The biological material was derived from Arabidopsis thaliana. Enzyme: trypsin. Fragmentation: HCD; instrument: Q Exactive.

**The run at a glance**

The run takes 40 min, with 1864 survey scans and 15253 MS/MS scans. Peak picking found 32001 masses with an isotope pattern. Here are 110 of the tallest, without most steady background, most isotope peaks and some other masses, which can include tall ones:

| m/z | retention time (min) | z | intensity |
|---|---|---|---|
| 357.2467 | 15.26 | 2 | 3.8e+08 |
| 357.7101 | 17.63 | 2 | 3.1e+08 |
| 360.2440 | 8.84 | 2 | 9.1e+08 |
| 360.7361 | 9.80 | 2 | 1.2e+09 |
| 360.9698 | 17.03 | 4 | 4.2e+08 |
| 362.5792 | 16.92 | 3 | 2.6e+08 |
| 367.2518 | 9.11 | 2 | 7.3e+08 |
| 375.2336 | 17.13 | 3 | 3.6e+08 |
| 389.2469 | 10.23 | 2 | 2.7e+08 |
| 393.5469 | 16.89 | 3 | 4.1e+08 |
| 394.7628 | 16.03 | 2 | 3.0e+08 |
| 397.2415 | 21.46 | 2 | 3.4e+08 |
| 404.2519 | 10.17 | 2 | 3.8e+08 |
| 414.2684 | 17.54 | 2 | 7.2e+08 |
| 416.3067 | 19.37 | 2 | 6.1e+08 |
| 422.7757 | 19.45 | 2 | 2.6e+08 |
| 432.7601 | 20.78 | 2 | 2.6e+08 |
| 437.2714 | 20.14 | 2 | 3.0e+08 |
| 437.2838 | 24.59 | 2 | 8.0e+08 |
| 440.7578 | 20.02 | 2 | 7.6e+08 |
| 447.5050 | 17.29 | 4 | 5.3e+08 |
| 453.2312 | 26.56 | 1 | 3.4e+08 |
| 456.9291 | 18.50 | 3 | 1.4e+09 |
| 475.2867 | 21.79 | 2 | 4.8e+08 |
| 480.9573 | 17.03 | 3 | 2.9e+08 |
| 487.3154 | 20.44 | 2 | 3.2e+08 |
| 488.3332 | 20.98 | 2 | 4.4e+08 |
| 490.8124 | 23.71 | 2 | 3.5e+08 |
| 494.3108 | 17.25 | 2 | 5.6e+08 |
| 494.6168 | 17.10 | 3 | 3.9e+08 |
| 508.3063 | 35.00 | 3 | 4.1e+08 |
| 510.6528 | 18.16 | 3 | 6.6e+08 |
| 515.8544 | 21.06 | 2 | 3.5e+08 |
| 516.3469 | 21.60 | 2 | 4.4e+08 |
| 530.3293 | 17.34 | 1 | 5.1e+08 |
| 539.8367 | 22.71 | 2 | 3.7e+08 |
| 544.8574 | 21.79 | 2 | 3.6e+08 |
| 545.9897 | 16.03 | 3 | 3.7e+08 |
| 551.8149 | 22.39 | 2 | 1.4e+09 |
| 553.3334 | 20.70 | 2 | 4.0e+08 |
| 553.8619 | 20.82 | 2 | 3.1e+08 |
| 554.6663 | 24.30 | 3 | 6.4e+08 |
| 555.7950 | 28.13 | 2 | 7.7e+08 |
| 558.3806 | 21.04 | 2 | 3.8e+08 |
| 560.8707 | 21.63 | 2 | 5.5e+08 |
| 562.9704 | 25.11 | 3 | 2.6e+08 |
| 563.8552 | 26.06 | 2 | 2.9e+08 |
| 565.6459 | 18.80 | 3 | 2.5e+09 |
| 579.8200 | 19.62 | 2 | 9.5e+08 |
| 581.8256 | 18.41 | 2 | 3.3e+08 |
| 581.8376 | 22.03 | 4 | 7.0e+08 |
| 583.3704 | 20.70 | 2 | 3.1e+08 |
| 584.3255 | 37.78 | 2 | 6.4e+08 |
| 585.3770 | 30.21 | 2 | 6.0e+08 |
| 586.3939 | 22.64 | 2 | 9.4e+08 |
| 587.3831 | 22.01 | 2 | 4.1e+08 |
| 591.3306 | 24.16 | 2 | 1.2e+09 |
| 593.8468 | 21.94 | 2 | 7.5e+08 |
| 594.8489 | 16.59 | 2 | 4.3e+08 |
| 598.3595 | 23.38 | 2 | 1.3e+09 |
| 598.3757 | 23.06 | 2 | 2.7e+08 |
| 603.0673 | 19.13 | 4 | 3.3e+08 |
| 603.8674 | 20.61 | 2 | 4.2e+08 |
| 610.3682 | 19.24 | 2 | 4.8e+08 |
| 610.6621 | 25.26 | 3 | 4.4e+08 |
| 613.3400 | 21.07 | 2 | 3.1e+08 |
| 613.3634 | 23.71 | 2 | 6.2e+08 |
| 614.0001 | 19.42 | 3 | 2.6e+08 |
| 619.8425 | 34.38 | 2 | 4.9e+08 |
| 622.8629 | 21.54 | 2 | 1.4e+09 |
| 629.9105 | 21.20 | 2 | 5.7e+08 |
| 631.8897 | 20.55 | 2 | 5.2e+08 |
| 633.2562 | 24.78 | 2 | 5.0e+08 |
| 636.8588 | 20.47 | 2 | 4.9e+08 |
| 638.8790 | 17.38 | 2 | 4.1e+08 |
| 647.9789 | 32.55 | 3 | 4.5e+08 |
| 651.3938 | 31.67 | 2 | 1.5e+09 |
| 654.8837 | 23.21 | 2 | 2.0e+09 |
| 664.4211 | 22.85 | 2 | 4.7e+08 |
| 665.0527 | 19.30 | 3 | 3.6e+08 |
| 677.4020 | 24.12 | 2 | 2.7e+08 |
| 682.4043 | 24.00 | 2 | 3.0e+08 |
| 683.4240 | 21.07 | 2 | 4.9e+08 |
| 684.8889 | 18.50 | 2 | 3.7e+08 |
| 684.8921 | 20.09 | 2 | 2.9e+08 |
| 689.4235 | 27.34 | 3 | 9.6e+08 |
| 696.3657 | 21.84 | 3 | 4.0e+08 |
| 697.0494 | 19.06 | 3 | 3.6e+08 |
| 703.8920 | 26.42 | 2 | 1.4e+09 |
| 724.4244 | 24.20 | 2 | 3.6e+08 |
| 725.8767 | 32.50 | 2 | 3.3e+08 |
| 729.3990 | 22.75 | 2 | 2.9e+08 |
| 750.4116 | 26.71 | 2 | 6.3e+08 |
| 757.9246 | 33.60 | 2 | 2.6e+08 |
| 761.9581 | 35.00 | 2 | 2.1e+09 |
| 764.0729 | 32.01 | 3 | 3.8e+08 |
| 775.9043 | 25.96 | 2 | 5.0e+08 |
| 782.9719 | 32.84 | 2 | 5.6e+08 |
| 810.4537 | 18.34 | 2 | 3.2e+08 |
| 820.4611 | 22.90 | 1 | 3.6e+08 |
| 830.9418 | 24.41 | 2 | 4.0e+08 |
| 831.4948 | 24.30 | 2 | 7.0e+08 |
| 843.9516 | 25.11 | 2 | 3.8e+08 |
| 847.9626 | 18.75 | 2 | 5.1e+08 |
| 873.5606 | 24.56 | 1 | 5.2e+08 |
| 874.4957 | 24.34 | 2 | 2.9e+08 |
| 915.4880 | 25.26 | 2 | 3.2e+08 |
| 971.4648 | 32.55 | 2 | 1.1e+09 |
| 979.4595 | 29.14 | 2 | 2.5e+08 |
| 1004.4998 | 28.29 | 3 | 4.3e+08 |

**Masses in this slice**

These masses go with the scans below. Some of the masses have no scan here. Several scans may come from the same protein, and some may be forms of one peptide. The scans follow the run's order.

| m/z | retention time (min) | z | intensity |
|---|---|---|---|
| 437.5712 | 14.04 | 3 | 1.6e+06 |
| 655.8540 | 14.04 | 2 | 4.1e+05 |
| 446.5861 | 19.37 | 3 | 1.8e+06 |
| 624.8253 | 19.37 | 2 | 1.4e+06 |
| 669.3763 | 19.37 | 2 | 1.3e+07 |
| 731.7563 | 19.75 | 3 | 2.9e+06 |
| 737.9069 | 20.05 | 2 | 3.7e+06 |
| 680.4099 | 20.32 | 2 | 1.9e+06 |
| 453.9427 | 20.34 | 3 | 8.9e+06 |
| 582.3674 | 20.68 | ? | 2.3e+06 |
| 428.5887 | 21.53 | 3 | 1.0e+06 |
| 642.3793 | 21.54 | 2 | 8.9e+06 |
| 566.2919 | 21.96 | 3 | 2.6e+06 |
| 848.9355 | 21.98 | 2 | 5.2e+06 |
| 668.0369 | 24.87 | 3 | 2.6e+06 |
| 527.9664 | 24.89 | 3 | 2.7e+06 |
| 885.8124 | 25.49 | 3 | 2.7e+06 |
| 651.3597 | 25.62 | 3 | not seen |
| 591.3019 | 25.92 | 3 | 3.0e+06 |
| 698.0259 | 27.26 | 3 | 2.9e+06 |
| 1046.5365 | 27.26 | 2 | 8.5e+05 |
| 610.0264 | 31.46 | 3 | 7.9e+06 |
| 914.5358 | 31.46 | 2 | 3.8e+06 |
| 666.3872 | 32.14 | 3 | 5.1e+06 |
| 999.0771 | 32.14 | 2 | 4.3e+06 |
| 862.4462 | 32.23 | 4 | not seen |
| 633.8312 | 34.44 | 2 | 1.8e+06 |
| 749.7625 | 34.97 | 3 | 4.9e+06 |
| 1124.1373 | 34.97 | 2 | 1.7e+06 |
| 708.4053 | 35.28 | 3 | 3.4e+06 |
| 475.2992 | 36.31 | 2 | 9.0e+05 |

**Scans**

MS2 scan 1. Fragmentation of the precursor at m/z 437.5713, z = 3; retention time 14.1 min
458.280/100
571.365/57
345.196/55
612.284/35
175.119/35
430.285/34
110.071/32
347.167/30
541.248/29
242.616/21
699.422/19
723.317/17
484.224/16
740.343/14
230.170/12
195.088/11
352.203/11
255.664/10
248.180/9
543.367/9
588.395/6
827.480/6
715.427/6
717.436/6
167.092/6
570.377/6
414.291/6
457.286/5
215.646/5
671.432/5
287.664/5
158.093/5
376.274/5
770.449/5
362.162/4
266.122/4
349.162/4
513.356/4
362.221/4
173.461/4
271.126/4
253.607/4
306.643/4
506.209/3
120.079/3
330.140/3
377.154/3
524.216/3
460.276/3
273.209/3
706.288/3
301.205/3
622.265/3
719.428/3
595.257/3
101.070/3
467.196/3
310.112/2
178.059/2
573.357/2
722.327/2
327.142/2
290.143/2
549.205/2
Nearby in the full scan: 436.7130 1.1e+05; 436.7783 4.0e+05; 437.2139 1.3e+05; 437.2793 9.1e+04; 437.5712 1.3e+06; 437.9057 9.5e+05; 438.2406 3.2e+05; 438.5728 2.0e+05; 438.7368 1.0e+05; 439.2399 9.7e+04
Marked peaks:
mz,ion
175.119,y1 +R
290.143,y2 +D
347.167,y3 +G
484.224,y4 +H
242.616,y4^2+
541.248,y5 +G
271.126,y5^2+
612.284,y6 +A
306.643,y6^2+
740.343,y7 +Q
345.196,b1 +(+229.16)-D
458.280,b2 +I
571.365,b3 +I
699.422,b4 +Q
827.480,b6 +AG
158.093,y1-NH3
330.140,y3-NH3
467.196,y4-NH3
524.216,y5-NH3
595.257,y6-NH3
722.327,y7-H2O
723.317,y7-NH3
362.162,y7-NH3^2+
430.285,a2
543.367,a3
671.432,a4
167.092,internal GH-CO
195.088,internal GH
266.122,internal AGH
310.112,internal HGD
101.070,imm. Q
110.071,imm. H
230.170,tag ion
Sequences that fit: {"(+229.16)-DIIQAGHGDR": 0.99}

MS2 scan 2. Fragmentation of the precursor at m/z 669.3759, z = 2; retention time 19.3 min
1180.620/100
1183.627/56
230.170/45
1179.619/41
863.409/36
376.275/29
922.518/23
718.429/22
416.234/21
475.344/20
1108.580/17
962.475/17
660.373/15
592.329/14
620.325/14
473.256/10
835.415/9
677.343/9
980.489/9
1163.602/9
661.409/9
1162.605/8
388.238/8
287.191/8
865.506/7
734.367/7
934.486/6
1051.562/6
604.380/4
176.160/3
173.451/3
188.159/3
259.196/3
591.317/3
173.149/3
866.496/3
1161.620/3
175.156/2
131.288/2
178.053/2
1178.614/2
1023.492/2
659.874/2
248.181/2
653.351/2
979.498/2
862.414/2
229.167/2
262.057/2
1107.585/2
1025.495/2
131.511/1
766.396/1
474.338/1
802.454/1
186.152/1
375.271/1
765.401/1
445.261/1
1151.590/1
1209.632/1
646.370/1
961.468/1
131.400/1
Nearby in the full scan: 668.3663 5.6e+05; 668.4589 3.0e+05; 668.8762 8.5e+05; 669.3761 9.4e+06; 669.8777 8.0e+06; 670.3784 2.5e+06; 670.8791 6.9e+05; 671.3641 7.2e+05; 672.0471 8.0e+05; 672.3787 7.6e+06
Marked peaks:
mz,ion
376.275,y1 +K(+229.16)
475.344,y2 +V
604.380,y3 +E
661.409,y4 +G
718.429,y5 +G
922.518,y7 +GF
1051.562,y8 +E
287.191,b1 +(+229.16)-G
416.234,b2 +E
473.256,b3 +G
620.325,b4 +F
677.343,b5 +G
734.367,b6 +G
863.409,b7 +E
962.475,b8 +V
259.196,a1
388.238,a2
445.261,a3
592.329,a4
835.415,a7
934.486,a8
660.373,precursor-H2O^2+
230.170,tag ion
Sequences that fit: {"(+229.16)-GEGFGGEVK(+229.16)": 0.99}

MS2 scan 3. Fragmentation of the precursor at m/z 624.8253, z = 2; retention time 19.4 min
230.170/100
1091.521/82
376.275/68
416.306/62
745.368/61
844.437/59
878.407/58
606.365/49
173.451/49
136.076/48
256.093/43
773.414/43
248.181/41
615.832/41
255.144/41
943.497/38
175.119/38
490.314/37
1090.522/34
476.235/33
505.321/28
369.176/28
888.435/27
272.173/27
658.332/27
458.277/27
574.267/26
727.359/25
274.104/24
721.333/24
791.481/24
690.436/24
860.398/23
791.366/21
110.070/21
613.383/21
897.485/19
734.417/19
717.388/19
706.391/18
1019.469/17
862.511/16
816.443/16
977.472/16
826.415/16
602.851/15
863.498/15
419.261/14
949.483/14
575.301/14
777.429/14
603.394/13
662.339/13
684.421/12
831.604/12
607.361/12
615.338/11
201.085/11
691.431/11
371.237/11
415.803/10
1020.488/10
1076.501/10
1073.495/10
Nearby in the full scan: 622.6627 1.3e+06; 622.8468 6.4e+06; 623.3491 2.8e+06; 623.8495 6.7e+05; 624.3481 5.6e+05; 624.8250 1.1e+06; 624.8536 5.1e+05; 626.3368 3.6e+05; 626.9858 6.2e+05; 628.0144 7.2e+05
Marked peaks:
mz,ion
175.119,y1 +R
272.173,y2 +P
371.237,y3 +V
458.277,y4 +S
773.414,y7 +VSE
888.435,y8 +D
476.235,b2 +(+229.16)-MD
575.301,b3 +V
662.339,b4 +S
791.366,b5 +E
878.407,b6 +S
977.472,b7 +V
255.144,y2-NH3
860.398,b6-H2O
949.483,a7
615.832,precursor-H2O^2+
230.170,tag ion
Sequences that fit: {"(+229.16)-MDVSESVPR": 0.99}
Apparently also in the isolation window: (+229.16)-AAVAAAENGLAPTHPVR, 3+, precursor 625.35. Ions: b5 613.383, b6 684.421, y6 706.391, y7 777.429

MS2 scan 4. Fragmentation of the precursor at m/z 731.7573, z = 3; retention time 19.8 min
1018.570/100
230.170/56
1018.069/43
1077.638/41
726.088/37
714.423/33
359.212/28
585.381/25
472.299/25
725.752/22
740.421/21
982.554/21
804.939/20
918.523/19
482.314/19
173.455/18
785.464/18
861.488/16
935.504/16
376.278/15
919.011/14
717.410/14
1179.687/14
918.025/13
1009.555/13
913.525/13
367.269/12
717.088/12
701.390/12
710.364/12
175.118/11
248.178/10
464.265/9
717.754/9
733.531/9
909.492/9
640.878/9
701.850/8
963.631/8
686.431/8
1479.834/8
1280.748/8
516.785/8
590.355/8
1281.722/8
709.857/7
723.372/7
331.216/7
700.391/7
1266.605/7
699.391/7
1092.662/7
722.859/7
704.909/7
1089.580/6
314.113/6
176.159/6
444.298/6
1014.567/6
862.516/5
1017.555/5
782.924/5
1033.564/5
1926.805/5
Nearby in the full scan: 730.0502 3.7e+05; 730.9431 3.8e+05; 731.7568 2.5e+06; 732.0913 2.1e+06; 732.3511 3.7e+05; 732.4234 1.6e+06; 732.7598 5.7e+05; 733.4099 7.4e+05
Marked peaks:
mz,ion
376.278,y1 +K(+229.16)
733.531,y2 +K(+229.16)
367.269,y2^2+
963.631,y4 +TE
482.314,y4^2+
1092.662,y5 +E
1179.687,y6 +S
590.355,y6^2+
1280.748,y7 +T
640.878,y7^2+
704.909,y8^2+ +Q
1479.834,y9 +A
740.421,y9^2+
804.939,y10^2+ +E
861.488,y11^2+ +I
918.025,y12^2+ +L
359.212,b1 +(+229.16)-E
472.299,b2 +L
585.381,b3 +I
714.423,b4 +E
785.464,b5 +A
913.525,b6 +Q
1014.567,b7 +T
909.492,b12^2+
331.216,a1
444.298,a2
686.431,a4
725.752,precursor-H2O^3+
726.088,precursor-NH3^3+
230.170,tag ion
918.523,y12^2+ isotope
Sequences that fit: {"(+229.16)-ELIEAQTSETEK(+229.16)K(+229.16)": 0.99}

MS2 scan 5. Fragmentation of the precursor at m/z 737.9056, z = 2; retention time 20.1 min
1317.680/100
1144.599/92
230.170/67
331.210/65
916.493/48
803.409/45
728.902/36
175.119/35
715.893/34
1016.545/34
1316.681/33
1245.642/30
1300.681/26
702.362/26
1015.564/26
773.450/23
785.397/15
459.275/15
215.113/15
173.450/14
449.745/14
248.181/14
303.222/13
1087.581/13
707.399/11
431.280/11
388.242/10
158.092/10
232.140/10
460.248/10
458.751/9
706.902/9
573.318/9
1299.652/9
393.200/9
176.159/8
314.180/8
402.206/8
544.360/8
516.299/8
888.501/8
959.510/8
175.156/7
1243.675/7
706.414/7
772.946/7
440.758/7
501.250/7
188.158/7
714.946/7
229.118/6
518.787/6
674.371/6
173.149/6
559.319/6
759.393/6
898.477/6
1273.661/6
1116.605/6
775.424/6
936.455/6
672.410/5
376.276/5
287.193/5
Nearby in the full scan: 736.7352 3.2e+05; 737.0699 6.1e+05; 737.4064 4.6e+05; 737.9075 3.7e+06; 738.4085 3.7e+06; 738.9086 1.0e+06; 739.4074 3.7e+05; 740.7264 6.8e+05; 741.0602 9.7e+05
Marked peaks:
mz,ion
175.119,y1 +R
232.140,y2 +G
331.210,y3 +V
460.248,y4 +E
559.319,y5 +V
672.410,y6 +L
773.450,y7 +T
959.510,y9 +GE
1016.545,y10 +G
1087.581,y11 +A
388.242,b2 +(+229.16)-TG
459.275,b3 +A
516.299,b4 +G
573.318,b5 +G
702.362,b6 +E
803.409,b7 +T
916.493,b8 +L
1015.564,b9 +V
1144.599,b10 +E
1243.675,b11 +V
1300.681,b12 +G
158.092,y1-NH3
215.113,y2-NH3
314.180,y3-NH3
785.397,b7-H2O
898.477,b8-H2O
303.222,a1
431.280,a3
674.371,a6
888.501,a8
1116.605,a10
728.902,precursor-H2O^2+
229.118,internal VE
230.170,tag ion
Sequences that fit: {"(+229.16)-TGAGGETLVEVGR": 0.98}

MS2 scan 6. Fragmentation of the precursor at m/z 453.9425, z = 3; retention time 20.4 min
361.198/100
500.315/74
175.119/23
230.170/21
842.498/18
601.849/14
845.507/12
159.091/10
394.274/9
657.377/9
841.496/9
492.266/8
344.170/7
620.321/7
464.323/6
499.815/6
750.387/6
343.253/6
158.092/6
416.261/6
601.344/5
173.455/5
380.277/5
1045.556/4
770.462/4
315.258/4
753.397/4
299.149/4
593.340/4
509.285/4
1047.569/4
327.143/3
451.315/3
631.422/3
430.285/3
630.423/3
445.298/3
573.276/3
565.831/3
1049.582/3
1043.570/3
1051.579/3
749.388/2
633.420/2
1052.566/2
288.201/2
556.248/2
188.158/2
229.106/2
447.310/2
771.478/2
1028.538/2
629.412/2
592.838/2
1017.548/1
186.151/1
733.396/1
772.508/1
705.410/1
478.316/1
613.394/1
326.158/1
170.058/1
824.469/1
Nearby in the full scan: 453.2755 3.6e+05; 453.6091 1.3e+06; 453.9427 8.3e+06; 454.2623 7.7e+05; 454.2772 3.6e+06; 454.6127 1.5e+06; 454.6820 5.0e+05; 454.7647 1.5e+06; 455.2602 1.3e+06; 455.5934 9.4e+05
Marked peaks:
mz,ion
175.119,y1 +R
361.198,y2 +W
573.276,y4 +PD
509.285,y6^2+ +SK(+229.16)
343.253,b1 +(+229.16)-I
430.285,b2 +S
394.274,b3^2+ +K(+229.16)
500.315,b5^2+ +PD
158.092,y1-NH3
344.170,y2-NH3
556.248,y4-NH3
315.258,a1
445.298,internal SK(+229.16)
657.377,internal SK(+229.16)PD
159.091,imm. W
230.170,tag ion
Sequences that fit: {"(+229.16)-ISK(+229.16)PDWR": 0.95}

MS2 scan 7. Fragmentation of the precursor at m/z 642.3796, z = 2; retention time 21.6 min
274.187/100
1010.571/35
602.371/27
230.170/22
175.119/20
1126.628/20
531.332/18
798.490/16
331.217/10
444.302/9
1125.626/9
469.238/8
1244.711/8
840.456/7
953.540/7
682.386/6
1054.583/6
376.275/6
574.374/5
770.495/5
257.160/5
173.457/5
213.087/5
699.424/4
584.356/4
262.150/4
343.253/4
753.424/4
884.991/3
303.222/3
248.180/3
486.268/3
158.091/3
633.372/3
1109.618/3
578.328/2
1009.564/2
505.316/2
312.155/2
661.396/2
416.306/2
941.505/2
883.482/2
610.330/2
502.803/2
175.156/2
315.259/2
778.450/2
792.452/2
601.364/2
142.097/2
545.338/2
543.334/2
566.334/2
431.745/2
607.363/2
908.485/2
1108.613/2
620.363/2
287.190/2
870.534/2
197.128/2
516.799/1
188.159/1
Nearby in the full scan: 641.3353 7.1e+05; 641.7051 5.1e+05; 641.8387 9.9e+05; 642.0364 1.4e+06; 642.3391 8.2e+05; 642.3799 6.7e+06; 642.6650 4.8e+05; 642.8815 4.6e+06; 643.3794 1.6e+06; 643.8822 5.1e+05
Marked peaks:
mz,ion
175.119,y1 +R
274.187,y2 +V
486.268,y4 +PD
682.386,y6 +PV
753.424,y7 +A
840.456,y8 +S
953.540,y9 +L
331.217,b1 +(+229.16)-T
444.302,b2 +L
531.332,b3 +S
602.371,b4 +A
699.424,b5 +P
798.490,b6 +V
1010.571,b8 +PD
158.091,y1-NH3
257.160,y2-NH3
469.238,y4-NH3
584.356,b4-H2O
303.222,a1
416.306,a2
574.374,a4
770.495,a6
633.372,precursor-H2O^2+
197.128,internal PV
213.087,internal PD
312.155,internal VPD
230.170,tag ion
Sequences that fit: {"(+229.16)-TLSAPVPDVR": 0.99}

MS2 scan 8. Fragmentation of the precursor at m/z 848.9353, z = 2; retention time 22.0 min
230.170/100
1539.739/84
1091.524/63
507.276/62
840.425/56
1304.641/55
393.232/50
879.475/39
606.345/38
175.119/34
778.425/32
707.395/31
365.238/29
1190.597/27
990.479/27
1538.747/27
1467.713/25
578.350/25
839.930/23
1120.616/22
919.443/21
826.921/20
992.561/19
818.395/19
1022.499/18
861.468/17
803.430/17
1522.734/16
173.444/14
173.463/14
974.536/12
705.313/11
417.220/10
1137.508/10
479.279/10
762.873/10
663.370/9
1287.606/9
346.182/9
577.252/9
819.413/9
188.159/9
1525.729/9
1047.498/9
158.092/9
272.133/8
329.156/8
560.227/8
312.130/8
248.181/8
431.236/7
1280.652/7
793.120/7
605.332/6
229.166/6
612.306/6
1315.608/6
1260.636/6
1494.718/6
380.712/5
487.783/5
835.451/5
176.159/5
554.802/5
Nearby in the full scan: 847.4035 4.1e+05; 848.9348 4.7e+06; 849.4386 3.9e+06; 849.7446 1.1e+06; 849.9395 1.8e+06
Marked peaks:
mz,ion
175.119,y1 +R
346.182,y3 +GN
417.220,y4 +A
577.252,y5 +C(+57.02)
705.313,y6 +Q
818.395,y7 +L
919.443,y8 +T
990.479,y9 +A
1091.524,y10 +T
1190.597,y11 +V
1304.641,y12 +N
393.232,b1 +(+229.16)-Y
507.276,b2 +N
606.345,b3 +V
707.395,b4 +T
778.425,b5 +A
879.475,b6 +T
992.561,b7 +L
1120.616,b8 +Q
1280.652,b9 +C(+57.02)
1522.734,b12 +AGN
158.092,y1-NH3
272.133,y2-NH3
329.156,y3-NH3
560.227,y5-NH3
1287.606,y12-NH3
861.468,b6-H2O
365.238,a1
479.279,a2
578.350,a3
839.930,precursor-H2O^2+
840.425,precursor-NH3^2+
230.170,tag ion
Sequences that fit: {"(+229.16)-YNVTATLQC(+57.02)AGNR": 0.99}

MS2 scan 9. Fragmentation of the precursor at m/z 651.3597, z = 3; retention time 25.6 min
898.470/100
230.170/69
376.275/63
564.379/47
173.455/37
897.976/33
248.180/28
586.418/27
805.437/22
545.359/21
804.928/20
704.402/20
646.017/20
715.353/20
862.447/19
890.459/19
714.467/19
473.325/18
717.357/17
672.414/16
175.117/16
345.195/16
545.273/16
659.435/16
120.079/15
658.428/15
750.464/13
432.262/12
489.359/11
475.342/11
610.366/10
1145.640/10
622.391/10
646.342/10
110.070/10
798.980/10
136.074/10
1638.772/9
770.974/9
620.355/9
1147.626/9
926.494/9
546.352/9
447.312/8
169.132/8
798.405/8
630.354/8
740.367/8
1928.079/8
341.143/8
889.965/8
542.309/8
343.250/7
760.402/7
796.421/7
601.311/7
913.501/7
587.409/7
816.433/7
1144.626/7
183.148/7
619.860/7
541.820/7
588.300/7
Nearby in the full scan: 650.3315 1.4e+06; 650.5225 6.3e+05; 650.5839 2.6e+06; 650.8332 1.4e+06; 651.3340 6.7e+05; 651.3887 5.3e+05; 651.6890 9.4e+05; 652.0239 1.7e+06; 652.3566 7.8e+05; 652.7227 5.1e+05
Marked peaks: no assignments
Sequences that fit: no confident match

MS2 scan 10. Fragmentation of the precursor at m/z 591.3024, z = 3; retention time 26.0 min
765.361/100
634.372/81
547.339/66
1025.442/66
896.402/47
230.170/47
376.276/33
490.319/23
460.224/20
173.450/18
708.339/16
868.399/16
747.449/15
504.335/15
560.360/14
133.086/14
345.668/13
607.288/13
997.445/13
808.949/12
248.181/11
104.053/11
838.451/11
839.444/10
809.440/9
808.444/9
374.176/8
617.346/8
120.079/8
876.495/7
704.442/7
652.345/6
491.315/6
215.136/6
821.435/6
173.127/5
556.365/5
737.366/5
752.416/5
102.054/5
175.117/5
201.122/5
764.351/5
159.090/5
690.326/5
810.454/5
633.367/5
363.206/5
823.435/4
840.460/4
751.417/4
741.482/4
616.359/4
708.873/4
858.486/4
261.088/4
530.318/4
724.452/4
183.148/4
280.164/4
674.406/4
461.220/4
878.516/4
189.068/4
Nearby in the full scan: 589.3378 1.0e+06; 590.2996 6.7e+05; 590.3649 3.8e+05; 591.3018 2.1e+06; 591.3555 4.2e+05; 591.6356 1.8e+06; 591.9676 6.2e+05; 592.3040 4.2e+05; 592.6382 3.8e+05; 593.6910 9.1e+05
Marked peaks:
mz,ion
376.276,y1 +K(+229.16)
490.319,y2 +N
547.339,y3 +G
634.372,y4 +S
747.449,y5 +L
876.495,y6 +E
460.224,b2 +(+229.16)-DD
607.288,b3 +F
708.339,b4 +T
765.361,b5 +G
896.402,b6 +M
1025.442,b7 +E
530.318,y3-NH3
616.359,y4-H2O
617.346,y4-NH3
858.486,y6-H2O
690.326,b4-H2O
737.366,a5
997.445,a7
173.127,internal LS-CO
189.068,internal GM
201.122,internal LS
261.088,internal ME
374.176,internal MEL
102.054,imm. E
104.053,imm. M
120.079,imm. F
230.170,tag ion
Sequences that fit: {"(+229.16)-DDFTGMELSGNK(+229.16)": 0.99}

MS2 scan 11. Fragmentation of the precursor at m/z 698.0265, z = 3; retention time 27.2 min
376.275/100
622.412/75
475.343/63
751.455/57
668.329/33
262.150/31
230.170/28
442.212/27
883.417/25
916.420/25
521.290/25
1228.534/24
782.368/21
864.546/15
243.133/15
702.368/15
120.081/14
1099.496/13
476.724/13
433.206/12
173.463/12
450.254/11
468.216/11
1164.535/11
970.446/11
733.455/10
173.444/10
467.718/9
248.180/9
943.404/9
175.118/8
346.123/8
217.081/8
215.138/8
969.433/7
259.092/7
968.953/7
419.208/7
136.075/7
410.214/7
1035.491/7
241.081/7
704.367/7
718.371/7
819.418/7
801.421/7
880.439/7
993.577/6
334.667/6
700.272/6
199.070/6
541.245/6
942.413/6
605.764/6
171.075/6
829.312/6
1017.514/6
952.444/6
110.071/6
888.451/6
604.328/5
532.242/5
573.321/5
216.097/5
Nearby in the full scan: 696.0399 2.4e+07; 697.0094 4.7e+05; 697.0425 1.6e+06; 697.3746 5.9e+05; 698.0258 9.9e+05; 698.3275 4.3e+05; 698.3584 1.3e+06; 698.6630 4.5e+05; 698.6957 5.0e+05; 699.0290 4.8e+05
Marked peaks:
mz,ion
376.275,y1 +K(+229.16)
475.343,y2 +V
622.412,y3 +F
751.455,y4 +E
864.546,y5 +L
993.577,y6 +E
450.254,b2 +(+229.16)-GY
521.290,b3 +A
668.329,b4 +M(+15.99)
782.368,b5 +N
883.417,b6 +T
970.446,b7 +S
1099.496,b8 +E
1228.534,b9 +E
704.367,y10-NH3^2+
604.328,b4-CH4SO
718.371,b5-CH4SO
819.418,b6-CH4SO
952.444,b7-H2O
1035.491,b8-CH4SO
1164.535,b9-CH4SO
199.070,internal SE-H2O
215.138,internal EL-CO
216.097,internal NT
217.081,internal SE
241.081,internal EE-H2O
243.133,internal EL
259.092,internal EE
346.123,internal SEE
120.081,imm. F
136.075,imm. Y
230.170,tag ion
Sequences that fit: {"(+229.16)-GYAM(+15.99)NTSEELEFVK(+229.16)": 0.99}

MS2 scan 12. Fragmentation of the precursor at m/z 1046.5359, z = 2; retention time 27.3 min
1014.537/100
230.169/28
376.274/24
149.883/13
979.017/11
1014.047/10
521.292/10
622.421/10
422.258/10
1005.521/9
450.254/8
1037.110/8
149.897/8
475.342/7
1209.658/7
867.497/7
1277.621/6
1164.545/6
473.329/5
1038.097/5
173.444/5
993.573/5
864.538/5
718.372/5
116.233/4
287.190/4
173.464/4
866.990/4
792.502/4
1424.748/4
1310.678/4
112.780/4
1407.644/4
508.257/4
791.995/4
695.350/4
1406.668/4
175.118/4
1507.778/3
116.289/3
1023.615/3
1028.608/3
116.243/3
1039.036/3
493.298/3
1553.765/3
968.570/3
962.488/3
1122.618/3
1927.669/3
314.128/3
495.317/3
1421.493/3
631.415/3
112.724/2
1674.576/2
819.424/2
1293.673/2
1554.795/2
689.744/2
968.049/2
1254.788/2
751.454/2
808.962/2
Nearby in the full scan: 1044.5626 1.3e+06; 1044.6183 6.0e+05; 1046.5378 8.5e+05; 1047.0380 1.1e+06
Same neutral mass as scan 11, at another charge and at about the same time. Recurring here: scan 11's b2, b3, y1, y2, y3, y4, y5 and y6.
Marked peaks:
mz,ion
376.274,y1 +K(+229.16)
475.342,y2 +V
622.421,y3 +F
751.454,y4 +E
864.538,y5 +L
993.573,y6 +E
1122.618,y7 +E
1209.658,y8 +S
1424.748,y10 +NT
287.190,b1 +(+229.16)-G
450.254,b2 +Y
521.292,b3 +A
1293.673,y9-NH3
1507.778,y11-CH4SO
1553.765,y11-H2O
718.372,b5-CH4SO
819.424,b6-CH4SO
1277.621,b10-CH4SO
1406.668,b11-CH4SO
422.258,a2
493.298,a3
1014.537,precursor-CH4SO^2+
230.169,tag ion
Sequences that fit: {"(+229.16)-GYAM(+15.99)NTSEELEFVK(+229.16)": 0.99}

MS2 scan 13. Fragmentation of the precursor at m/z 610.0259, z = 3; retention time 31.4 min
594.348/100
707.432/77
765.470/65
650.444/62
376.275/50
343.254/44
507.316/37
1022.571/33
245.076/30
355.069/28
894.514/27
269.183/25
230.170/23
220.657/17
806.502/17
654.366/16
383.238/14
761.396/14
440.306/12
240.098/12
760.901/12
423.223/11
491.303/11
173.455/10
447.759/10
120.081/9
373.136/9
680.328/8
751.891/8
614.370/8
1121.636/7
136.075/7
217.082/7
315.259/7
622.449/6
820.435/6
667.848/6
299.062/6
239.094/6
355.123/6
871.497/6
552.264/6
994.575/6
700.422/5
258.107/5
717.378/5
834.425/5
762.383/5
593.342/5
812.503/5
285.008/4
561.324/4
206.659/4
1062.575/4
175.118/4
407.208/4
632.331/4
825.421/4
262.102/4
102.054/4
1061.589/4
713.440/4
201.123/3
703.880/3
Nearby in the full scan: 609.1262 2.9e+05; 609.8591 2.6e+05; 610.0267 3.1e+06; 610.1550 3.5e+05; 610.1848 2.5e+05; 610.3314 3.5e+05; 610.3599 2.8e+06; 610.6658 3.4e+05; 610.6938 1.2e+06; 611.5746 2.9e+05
Marked peaks:
mz,ion
376.275,y1 +K(+229.16)
507.316,y2 +M
594.348,y3 +S
707.432,y4 +I
806.502,y5 +V
343.254,b1 +(+229.16)-L
440.306,b2 +P
650.444,b4 +PI
765.470,b5 +D
894.514,b6 +E
1022.571,b7 +Q
1121.636,b8 +V
315.259,a1
622.449,a4
994.575,a7
201.123,internal IS
217.082,internal DE-CO
240.098,internal EQ-H2O
245.076,internal DE
258.107,internal EQ
355.123,internal DEQ-H2O
373.136,internal DEQ
423.223,internal PPID
552.264,internal PPIDE
680.328,internal PPIDEQ
102.054,imm. E
230.170,tag ion
Sequences that fit: {"(+229.16)-LPPIDEQVISMK(+229.16)": 0.99}

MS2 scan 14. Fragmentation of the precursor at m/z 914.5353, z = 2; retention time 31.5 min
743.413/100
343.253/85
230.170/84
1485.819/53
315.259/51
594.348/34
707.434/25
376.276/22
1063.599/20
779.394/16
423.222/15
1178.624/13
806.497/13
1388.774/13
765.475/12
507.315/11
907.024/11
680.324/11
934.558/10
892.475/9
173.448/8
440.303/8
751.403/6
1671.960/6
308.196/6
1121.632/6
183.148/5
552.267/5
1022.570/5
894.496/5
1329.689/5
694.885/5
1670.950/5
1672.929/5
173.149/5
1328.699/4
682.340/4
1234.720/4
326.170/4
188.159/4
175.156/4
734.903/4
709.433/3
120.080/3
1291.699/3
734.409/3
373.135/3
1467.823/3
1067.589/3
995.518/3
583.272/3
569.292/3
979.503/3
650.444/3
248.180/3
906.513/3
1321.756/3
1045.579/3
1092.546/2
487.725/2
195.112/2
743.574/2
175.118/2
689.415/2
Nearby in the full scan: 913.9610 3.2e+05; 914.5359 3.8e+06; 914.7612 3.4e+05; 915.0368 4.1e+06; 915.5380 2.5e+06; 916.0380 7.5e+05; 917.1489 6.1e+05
The same neutral mass as scan 13, in a different charge state and at about the same time. Shared peaks include scan 13's b5, b7, b8, y1, y2, y3, y4 and y5.
Marked peaks:
mz,ion
376.276,y1 +K(+229.16)
507.315,y2 +M
594.348,y3 +S
707.434,y4 +I
806.497,y5 +V
934.558,y6 +Q
1063.599,y7 +E
1178.624,y8 +D
1291.699,y9 +I
1388.774,y10 +P
694.885,y10^2+
1485.819,y11 +P
743.413,y11^2+
343.253,b1 +(+229.16)-L
440.303,b2 +P
650.444,b4 +PI
765.475,b5 +D
1022.570,b7 +EQ
1121.632,b8 +V
1234.720,b9 +I
1321.756,b10 +S
689.415,y4-H2O
1045.579,y7-H2O
1467.823,y11-H2O
734.409,y11-H2O^2+
734.903,y11-NH3^2+
315.259,a1
195.112,internal PP
308.196,internal PPI
326.170,internal PID
373.135,internal DEQ
423.222,internal PPID
552.267,internal PPIDE
583.272,internal PIDEQ
680.324,internal PPIDEQ
682.340,internal PIDEQV
230.170,tag ion
Sequences that fit: {"(+229.16)-LPPIDEQVISMK(+229.16)": 0.99}

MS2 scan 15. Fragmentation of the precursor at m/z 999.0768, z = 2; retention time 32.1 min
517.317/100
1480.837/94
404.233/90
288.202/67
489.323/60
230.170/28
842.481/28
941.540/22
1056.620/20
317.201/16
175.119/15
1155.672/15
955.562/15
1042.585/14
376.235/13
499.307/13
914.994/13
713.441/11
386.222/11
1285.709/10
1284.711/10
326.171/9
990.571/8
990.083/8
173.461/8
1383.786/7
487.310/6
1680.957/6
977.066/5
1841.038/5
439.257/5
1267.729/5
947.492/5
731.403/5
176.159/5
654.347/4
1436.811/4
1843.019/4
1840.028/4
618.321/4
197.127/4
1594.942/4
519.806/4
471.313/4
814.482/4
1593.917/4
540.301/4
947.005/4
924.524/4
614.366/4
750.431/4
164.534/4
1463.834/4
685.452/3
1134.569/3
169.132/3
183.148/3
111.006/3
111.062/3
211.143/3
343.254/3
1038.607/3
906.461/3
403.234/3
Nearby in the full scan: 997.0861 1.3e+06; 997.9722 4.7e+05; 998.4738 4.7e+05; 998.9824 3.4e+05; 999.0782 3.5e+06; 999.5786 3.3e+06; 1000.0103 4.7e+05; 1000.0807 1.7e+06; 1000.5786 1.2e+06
Marked peaks:
mz,ion
175.119,y1 +R
288.202,y2 +L
403.234,y3 +D
618.321,y5 +QS
731.403,y6 +I
941.540,y8 +PI
1042.585,y9 +T
1155.672,y10 +I
1284.711,y11 +E
1383.786,y12 +V
1480.837,y13 +P
1593.917,y14 +I
1680.957,y15 +S
317.201,b1 +(+229.16)-S
404.233,b2 +S
517.317,b3 +I
614.366,b4 +P
713.441,b5 +V
842.481,b6 +E
955.562,b7 +I
1056.620,b8 +T
1594.942,b13
924.524,y8-NH3
386.222,b2-H2O
499.307,b3-H2O
1038.607,b8-H2O
376.235,a2
489.323,a3
814.482,a6
990.083,precursor-H2O^2+
990.571,precursor-NH3^2+
169.132,internal PV-CO
183.148,internal IP-CO
197.127,internal PV
211.143,internal IP
326.171,internal PVE
439.257,internal IPVE
540.301,internal PVEIT
654.347,internal PIIQSD
230.170,tag ion
1285.709,y11 isotope
Sequences that fit: {"(+229.16)-SSIPVEITPIIQSDLR": 0.99}

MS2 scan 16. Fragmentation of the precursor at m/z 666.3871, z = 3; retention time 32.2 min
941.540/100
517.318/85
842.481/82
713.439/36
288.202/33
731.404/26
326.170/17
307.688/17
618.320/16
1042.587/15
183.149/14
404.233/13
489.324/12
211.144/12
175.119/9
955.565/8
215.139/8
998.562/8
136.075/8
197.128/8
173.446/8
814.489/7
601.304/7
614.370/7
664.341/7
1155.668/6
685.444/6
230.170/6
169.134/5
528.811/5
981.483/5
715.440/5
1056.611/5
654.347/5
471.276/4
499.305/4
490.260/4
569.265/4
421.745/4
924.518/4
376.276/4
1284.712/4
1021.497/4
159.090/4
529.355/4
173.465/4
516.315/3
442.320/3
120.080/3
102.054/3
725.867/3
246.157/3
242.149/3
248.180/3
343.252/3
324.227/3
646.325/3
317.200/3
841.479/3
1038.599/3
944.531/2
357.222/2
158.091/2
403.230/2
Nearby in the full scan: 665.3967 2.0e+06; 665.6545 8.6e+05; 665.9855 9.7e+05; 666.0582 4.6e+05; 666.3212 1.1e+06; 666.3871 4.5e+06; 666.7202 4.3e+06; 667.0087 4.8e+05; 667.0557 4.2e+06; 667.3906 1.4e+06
Same neutral mass as scan 15, at another charge and at about the same time. Recurring here: scan 15's y2, y3, y5, y6, y8, y9, y10 and y11.
Marked peaks:
mz,ion
175.119,y1 +R
288.202,y2 +L
403.230,y3 +D
490.260,y4 +S
618.320,y5 +Q
731.404,y6 +I
941.540,y8 +PI
471.276,y8^2+
1042.587,y9 +T
1155.668,y10 +I
1284.712,y11 +E
317.200,b1 +(+229.16)-S
404.233,b2 +S
517.318,b3 +I
614.370,b4 +P
713.439,b5 +V
842.481,b6 +E
955.565,b7 +I
1056.611,b8 +T
158.091,y1-NH3
924.518,y8-NH3
499.305,b3-H2O
1038.599,b8-H2O
489.324,a3
685.444,a5
814.489,a6
169.134,internal PV-CO
183.149,internal IP-CO
197.128,internal PV
211.144,internal IP
215.139,internal IT
242.149,internal IQ
324.227,internal PII
326.170,internal PVE
654.347,internal PIIQSD
102.054,imm. E
230.170,tag ion
Sequences that fit: {"(+229.16)-SSIPVEITPIIQSDLR": 0.99}

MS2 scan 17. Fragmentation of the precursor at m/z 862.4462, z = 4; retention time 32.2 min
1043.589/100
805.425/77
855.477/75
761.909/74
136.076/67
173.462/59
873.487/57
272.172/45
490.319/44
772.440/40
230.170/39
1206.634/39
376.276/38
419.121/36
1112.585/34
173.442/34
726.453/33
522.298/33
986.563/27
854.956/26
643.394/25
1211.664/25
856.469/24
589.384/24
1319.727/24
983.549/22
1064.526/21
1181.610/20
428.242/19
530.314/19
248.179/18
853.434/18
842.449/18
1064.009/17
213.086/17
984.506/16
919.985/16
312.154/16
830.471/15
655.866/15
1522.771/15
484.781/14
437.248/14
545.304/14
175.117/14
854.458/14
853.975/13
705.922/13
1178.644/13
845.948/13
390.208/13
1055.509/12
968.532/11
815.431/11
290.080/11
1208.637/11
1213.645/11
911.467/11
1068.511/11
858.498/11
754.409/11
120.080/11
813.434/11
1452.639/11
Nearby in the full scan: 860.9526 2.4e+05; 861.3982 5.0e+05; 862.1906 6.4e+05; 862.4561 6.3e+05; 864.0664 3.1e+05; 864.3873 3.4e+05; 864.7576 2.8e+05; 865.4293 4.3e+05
Marked peaks:
mz,ion
376.276,y1 +K(+229.16)
490.319,y2 +N
589.384,y3 +V
726.453,y4 +H
855.477,y5 +E
428.242,y5^2+
983.549,y6 +Q
1112.585,y7 +E
1211.664,y8 +V
655.866,y9^2+ +V
761.909,y11^2+ +PD
805.425,y12^2+ +S
854.956,y13^2+ +V
1064.009,y16^2+ +C(+57.02)EE
530.314,b3 +(+229.16)-QAT
643.394,b4 +L
772.440,b5 +E
873.487,b6 +T
986.563,b7 +L
1043.589,b8 +G
1206.634,b9 +Y
1319.727,b10 +L
845.948,y13-H2O^2+
1055.509,y16-NH3^2+
856.469,b6-NH3
213.086,internal PD
290.080,internal C(+57.02)E
312.154,internal PDV
419.121,internal C(+57.02)EE
136.076,imm. Y
230.170,tag ion
Sequences that fit: {"(+229.16)-QATLETLGYLC(+57.02)EEVSPDVVEQEHVNK(+229.16) via the M+1 peak": 0.99}

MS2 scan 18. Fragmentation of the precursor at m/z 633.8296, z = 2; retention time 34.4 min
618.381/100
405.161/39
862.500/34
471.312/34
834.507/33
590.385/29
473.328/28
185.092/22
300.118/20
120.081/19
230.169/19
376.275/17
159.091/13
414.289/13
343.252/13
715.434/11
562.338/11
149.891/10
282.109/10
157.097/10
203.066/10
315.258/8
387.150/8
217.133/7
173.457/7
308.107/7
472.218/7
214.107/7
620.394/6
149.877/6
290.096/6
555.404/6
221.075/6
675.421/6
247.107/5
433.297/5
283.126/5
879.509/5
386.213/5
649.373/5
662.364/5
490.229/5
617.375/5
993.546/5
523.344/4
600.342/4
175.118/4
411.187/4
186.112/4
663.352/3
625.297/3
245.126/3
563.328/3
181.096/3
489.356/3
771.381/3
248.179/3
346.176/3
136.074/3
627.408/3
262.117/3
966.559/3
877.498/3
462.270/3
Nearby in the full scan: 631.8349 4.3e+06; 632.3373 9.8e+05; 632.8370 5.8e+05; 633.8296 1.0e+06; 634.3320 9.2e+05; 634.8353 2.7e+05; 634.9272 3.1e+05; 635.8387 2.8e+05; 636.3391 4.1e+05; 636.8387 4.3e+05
Marked peaks:
mz,ion
221.075,y2 +DS
308.107,y3 +S
405.161,y4 +P
343.252,b1 +(+229.16)-I
414.289,b2 +A
471.312,b3 +G
618.381,b4 +F
715.434,b5 +P
862.500,b6 +F
203.066,y2-H2O
290.096,y3-H2O
387.150,y4-H2O
315.258,a1
590.385,a4
834.507,a6
157.097,internal PS-CO
185.092,internal PS
217.133,internal FP-CO
245.126,internal FP
282.109,internal PSD-H2O
300.118,internal PSD
120.081,imm. F
230.169,tag ion
Sequences that fit: {"(+229.16)-IAGFPFPSDS": 0.98}

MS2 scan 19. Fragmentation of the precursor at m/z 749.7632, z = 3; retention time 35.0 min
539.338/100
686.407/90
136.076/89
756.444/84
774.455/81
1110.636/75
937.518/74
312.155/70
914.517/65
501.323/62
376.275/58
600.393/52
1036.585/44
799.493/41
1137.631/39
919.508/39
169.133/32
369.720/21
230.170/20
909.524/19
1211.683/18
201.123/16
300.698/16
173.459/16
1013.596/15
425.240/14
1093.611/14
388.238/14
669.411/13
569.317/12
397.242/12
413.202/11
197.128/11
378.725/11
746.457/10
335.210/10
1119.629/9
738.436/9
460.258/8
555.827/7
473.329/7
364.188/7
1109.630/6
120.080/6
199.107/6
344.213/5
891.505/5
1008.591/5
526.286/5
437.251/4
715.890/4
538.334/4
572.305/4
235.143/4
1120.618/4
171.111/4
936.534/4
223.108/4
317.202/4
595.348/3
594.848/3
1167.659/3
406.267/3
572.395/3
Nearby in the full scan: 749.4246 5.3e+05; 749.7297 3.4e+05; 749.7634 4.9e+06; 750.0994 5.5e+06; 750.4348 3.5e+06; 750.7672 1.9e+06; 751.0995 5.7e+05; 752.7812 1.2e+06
Marked peaks:
mz,ion
376.275,y1 +K(+229.16)
539.338,y2 +Y
686.407,y3 +F
799.493,y4 +L
914.517,y5 +D
1013.596,y6 +V
1110.636,y7 +P
555.827,y7^2+
1211.683,y8 +T
317.202,b1 +(+229.16)-S
388.238,b2 +A
501.323,b3 +L
600.393,b4 +V
774.455,b6 +SS
937.518,b7 +Y
1036.585,b8 +V
1137.631,b9 +T
1093.611,y7-NH3
669.411,b5-H2O
756.444,b6-H2O
919.508,b7-H2O
1119.629,b9-H2O
473.329,a3
572.395,a4
746.457,a6
909.524,a7
1008.591,a8
169.133,internal PV-CO
171.111,internal TP-CO
197.128,internal PV
199.107,internal TP
201.123,internal VT
312.155,internal PVD
364.188,internal YVT
397.242,internal VTPV
413.202,internal TPVD
425.240,internal PVDL
572.305,internal PVDLF
120.080,imm. F
136.076,imm. Y
230.170,tag ion
Sequences that fit: {"(+229.16)-SALVSSYVTPVDLFYK(+229.16)": 0.99}

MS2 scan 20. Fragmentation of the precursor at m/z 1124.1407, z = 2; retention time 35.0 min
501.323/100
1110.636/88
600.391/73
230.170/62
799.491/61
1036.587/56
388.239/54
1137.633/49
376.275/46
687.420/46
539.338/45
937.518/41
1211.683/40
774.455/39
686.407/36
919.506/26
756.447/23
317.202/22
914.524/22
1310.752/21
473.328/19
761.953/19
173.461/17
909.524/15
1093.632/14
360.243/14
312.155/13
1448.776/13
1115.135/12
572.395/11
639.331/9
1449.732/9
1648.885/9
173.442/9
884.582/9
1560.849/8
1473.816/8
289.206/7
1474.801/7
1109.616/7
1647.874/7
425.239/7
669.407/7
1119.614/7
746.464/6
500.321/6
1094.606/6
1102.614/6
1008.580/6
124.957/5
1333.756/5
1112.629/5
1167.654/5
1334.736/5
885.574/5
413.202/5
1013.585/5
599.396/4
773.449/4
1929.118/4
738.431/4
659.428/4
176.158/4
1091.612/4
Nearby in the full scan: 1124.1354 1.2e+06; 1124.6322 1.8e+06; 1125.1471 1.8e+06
The same neutral mass as scan 19, in a different charge state and at about the same time. Recurring here: that scan's y1, y2, y3, y4, y5, y6, y7 and y8.
Marked peaks:
mz,ion
376.275,y1 +K(+229.16)
539.338,y2 +Y
686.407,y3 +F
799.491,y4 +L
914.524,y5 +D
1013.585,y6 +V
1110.636,y7 +P
1211.683,y8 +T
1310.752,y9 +V
1473.816,y10 +Y
1560.849,y11 +S
1647.874,y12 +S
317.202,b1 +(+229.16)-S
388.239,b2 +A
501.323,b3 +L
600.391,b4 +V
687.420,b5 +S
774.455,b6 +S
937.518,b7 +Y
1036.587,b8 +V
1137.633,b9 +T
1333.756,b11 +PV
1448.776,b12 +D
669.407,b5-H2O
756.447,b6-H2O
919.506,b7-H2O
1119.614,b9-H2O
289.206,a1
360.243,a2
473.328,a3
572.395,a4
659.428,a5
746.464,a6
909.524,a7
1115.135,precursor-H2O^2+
312.155,internal PVD
413.202,internal TPVD
425.239,internal PVDL
230.170,tag ion
1648.885,y12 isotope
Sequences that fit: {"(+229.16)-SALVSSYVTPVDLFYK(+229.16)": 0.99}

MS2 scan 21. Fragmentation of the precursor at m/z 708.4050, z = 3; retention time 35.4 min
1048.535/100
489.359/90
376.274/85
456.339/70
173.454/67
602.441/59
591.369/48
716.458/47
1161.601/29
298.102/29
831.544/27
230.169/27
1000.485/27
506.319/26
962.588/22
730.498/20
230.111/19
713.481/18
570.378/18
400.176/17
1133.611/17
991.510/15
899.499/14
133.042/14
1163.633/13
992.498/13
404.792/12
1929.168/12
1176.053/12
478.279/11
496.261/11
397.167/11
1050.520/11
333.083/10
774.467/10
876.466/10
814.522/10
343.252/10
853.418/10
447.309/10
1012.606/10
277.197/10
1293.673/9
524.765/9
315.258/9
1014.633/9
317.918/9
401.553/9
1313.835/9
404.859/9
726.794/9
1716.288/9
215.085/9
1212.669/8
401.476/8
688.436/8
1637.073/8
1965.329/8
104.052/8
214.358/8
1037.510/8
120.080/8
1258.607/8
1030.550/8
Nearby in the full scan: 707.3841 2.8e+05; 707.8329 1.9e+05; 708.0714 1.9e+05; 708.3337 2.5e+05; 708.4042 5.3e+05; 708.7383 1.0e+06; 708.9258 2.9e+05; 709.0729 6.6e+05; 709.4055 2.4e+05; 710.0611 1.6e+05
Marked peaks:
mz,ion
376.274,y1 +K(+229.16)
489.359,y2 +L
602.441,y3 +L
730.498,y4 +Q
831.544,y5 +T
962.588,y6 +M
343.252,b1 +(+229.16)-I
456.339,b2 +L
716.458,b4 +PY
991.510,b6 +C(+57.02)D
1048.535,b7 +G
1161.601,b8 +I
713.481,y4-NH3
814.522,y5-NH3
315.258,a1
1133.611,a8
230.111,internal TQ
333.083,internal C(+57.02)DG
104.052,imm. M
133.042,imm. C(cam)
230.169,tag ion
Sequences that fit: {"(+229.16)-ILPYC(+57.02)DGIMTQLLK(+229.16)": 0.99}

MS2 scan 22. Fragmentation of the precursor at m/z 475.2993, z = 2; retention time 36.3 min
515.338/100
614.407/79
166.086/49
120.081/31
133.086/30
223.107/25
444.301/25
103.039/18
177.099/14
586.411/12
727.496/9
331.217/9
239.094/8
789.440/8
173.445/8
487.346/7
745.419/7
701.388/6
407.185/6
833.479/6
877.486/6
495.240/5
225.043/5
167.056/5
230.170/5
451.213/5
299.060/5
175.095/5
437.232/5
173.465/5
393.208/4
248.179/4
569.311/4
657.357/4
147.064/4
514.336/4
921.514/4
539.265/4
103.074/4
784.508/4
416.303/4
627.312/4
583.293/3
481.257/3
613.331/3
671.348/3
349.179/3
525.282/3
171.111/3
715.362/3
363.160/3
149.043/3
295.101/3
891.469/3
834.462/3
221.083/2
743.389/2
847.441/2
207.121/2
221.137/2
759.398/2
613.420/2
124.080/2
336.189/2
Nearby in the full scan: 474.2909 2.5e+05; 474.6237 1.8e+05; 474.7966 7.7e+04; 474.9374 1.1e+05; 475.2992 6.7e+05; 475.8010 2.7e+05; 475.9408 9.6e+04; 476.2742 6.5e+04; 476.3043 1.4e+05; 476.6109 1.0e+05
Marked peaks:
mz,ion
166.086,y1 +F
223.107,y2 +G
336.189,y3 +L
331.217,b1 +(+229.16)-T
444.301,b2 +L
515.338,b3 +A
614.407,b4 +V
727.496,b5 +L
784.508,b6 +G
416.303,a2
487.346,a3
586.411,a4
171.111,internal AV
120.081,imm. F
230.170,tag ion
Sequences that fit: {"(+229.16)-TLAVLGF": 0.95}

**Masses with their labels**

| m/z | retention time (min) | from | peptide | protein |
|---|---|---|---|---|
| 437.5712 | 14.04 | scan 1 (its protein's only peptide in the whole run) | (+229.16)-DIIQAGHGDR | AIPP3 (rests on one peptide) |
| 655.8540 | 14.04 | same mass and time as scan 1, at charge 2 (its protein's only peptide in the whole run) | (+229.16)-DIIQAGHGDR | AIPP3 (rests on one peptide) |
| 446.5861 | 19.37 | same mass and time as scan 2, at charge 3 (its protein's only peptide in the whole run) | (+229.16)-GEGFGGEVK(+229.16) | GATA (rests on one peptide) |
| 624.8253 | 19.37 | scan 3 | (+229.16)-MDVSESVPR | DCD |
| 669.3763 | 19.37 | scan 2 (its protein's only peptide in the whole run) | (+229.16)-GEGFGGEVK(+229.16) | GATA (rests on one peptide) |
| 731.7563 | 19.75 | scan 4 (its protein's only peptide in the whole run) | (+229.16)-ELIEAQTSETEK(+229.16)K(+229.16) | AT2G24420 protein (Q9ZQ26) (rests on one peptide) |
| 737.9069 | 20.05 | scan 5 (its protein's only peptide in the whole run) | (+229.16)-TGAGGETLVEVGR | CCR4-1 (rests on one peptide) |
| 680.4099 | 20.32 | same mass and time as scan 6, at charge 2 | (+229.16)-ISK(+229.16)PDWR | KPNB1 |
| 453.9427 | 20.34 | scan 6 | (+229.16)-ISK(+229.16)PDWR | KPNB1 |
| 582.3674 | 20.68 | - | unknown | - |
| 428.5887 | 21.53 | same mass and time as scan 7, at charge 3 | (+229.16)-TLSAPVPDVR | KPNB1 |
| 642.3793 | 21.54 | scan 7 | (+229.16)-TLSAPVPDVR | KPNB1 |
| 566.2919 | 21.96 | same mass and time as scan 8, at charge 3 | (+229.16)-YNVTATLQC(+57.02)AGNR | SOX |
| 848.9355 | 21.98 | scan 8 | (+229.16)-YNVTATLQC(+57.02)AGNR | SOX |
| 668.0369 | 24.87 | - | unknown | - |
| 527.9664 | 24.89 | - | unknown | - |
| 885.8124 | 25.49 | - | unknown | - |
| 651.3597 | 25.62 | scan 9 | unknown | - |
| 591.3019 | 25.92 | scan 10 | (+229.16)-DDFTGMELSGNK(+229.16) | DCD |
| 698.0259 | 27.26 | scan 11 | (+229.16)-GYAM(+15.99)NTSEELEFVK(+229.16) | DCD |
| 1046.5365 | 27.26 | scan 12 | (+229.16)-GYAM(+15.99)NTSEELEFVK(+229.16) | DCD |
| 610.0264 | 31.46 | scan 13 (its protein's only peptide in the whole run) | (+229.16)-LPPIDEQVISMK(+229.16) | GLDH (rests on one peptide) |
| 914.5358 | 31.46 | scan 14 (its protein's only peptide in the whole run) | (+229.16)-LPPIDEQVISMK(+229.16) | GLDH (rests on one peptide) |
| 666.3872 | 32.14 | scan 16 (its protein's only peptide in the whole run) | (+229.16)-SSIPVEITPIIQSDLR | CDI (rests on one peptide) |
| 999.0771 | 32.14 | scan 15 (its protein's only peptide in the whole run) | (+229.16)-SSIPVEITPIIQSDLR | CDI (rests on one peptide) |
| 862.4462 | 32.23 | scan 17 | (+229.16)-QATLETLGYLC(+57.02)EEVSPDVVEQEHVNK(+229.16) via the M+1 peak | KPNB1 |
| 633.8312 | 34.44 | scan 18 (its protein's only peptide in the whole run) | (+229.16)-IAGFPFPSDS | Uncharacterized protein (A0A178VKX0) (rests on one peptide) |
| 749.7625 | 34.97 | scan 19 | (+229.16)-SALVSSYVTPVDLFYK(+229.16) | SOX |
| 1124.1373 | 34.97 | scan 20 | (+229.16)-SALVSSYVTPVDLFYK(+229.16) | SOX |
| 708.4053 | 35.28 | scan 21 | (+229.16)-ILPYC(+57.02)DGIMTQLLK(+229.16) | KPNB1 |
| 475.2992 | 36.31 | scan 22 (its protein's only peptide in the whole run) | (+229.16)-TLAVLGF | PGDH3 (or a close relative) (rests on one peptide) |

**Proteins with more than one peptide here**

- Scans 3, 10, 11 and 12: 3 peptides of Bifunctional D-cysteine desulfhydrase/1-aminocyclopropane-1-carboxylate deaminase, mitochondrial (DCD, F4HYF3). These scans cover residues 82-93, 306-319 and 385-393 of its 401 residues.
- Scans 6, 7, 17 and 21: 4 peptides of Importin subunit beta-1 (KPNB1, Q9FJD4). These scans cover residues 100-109, 149-174, 376-382 and 683-696 of its 870 residues.
- Scans 8, 19 and 20: 2 peptides of Sulfite oxidase (SOX, Q9S850). These scans cover residues 35-50 and 90-102 of its 393 residues.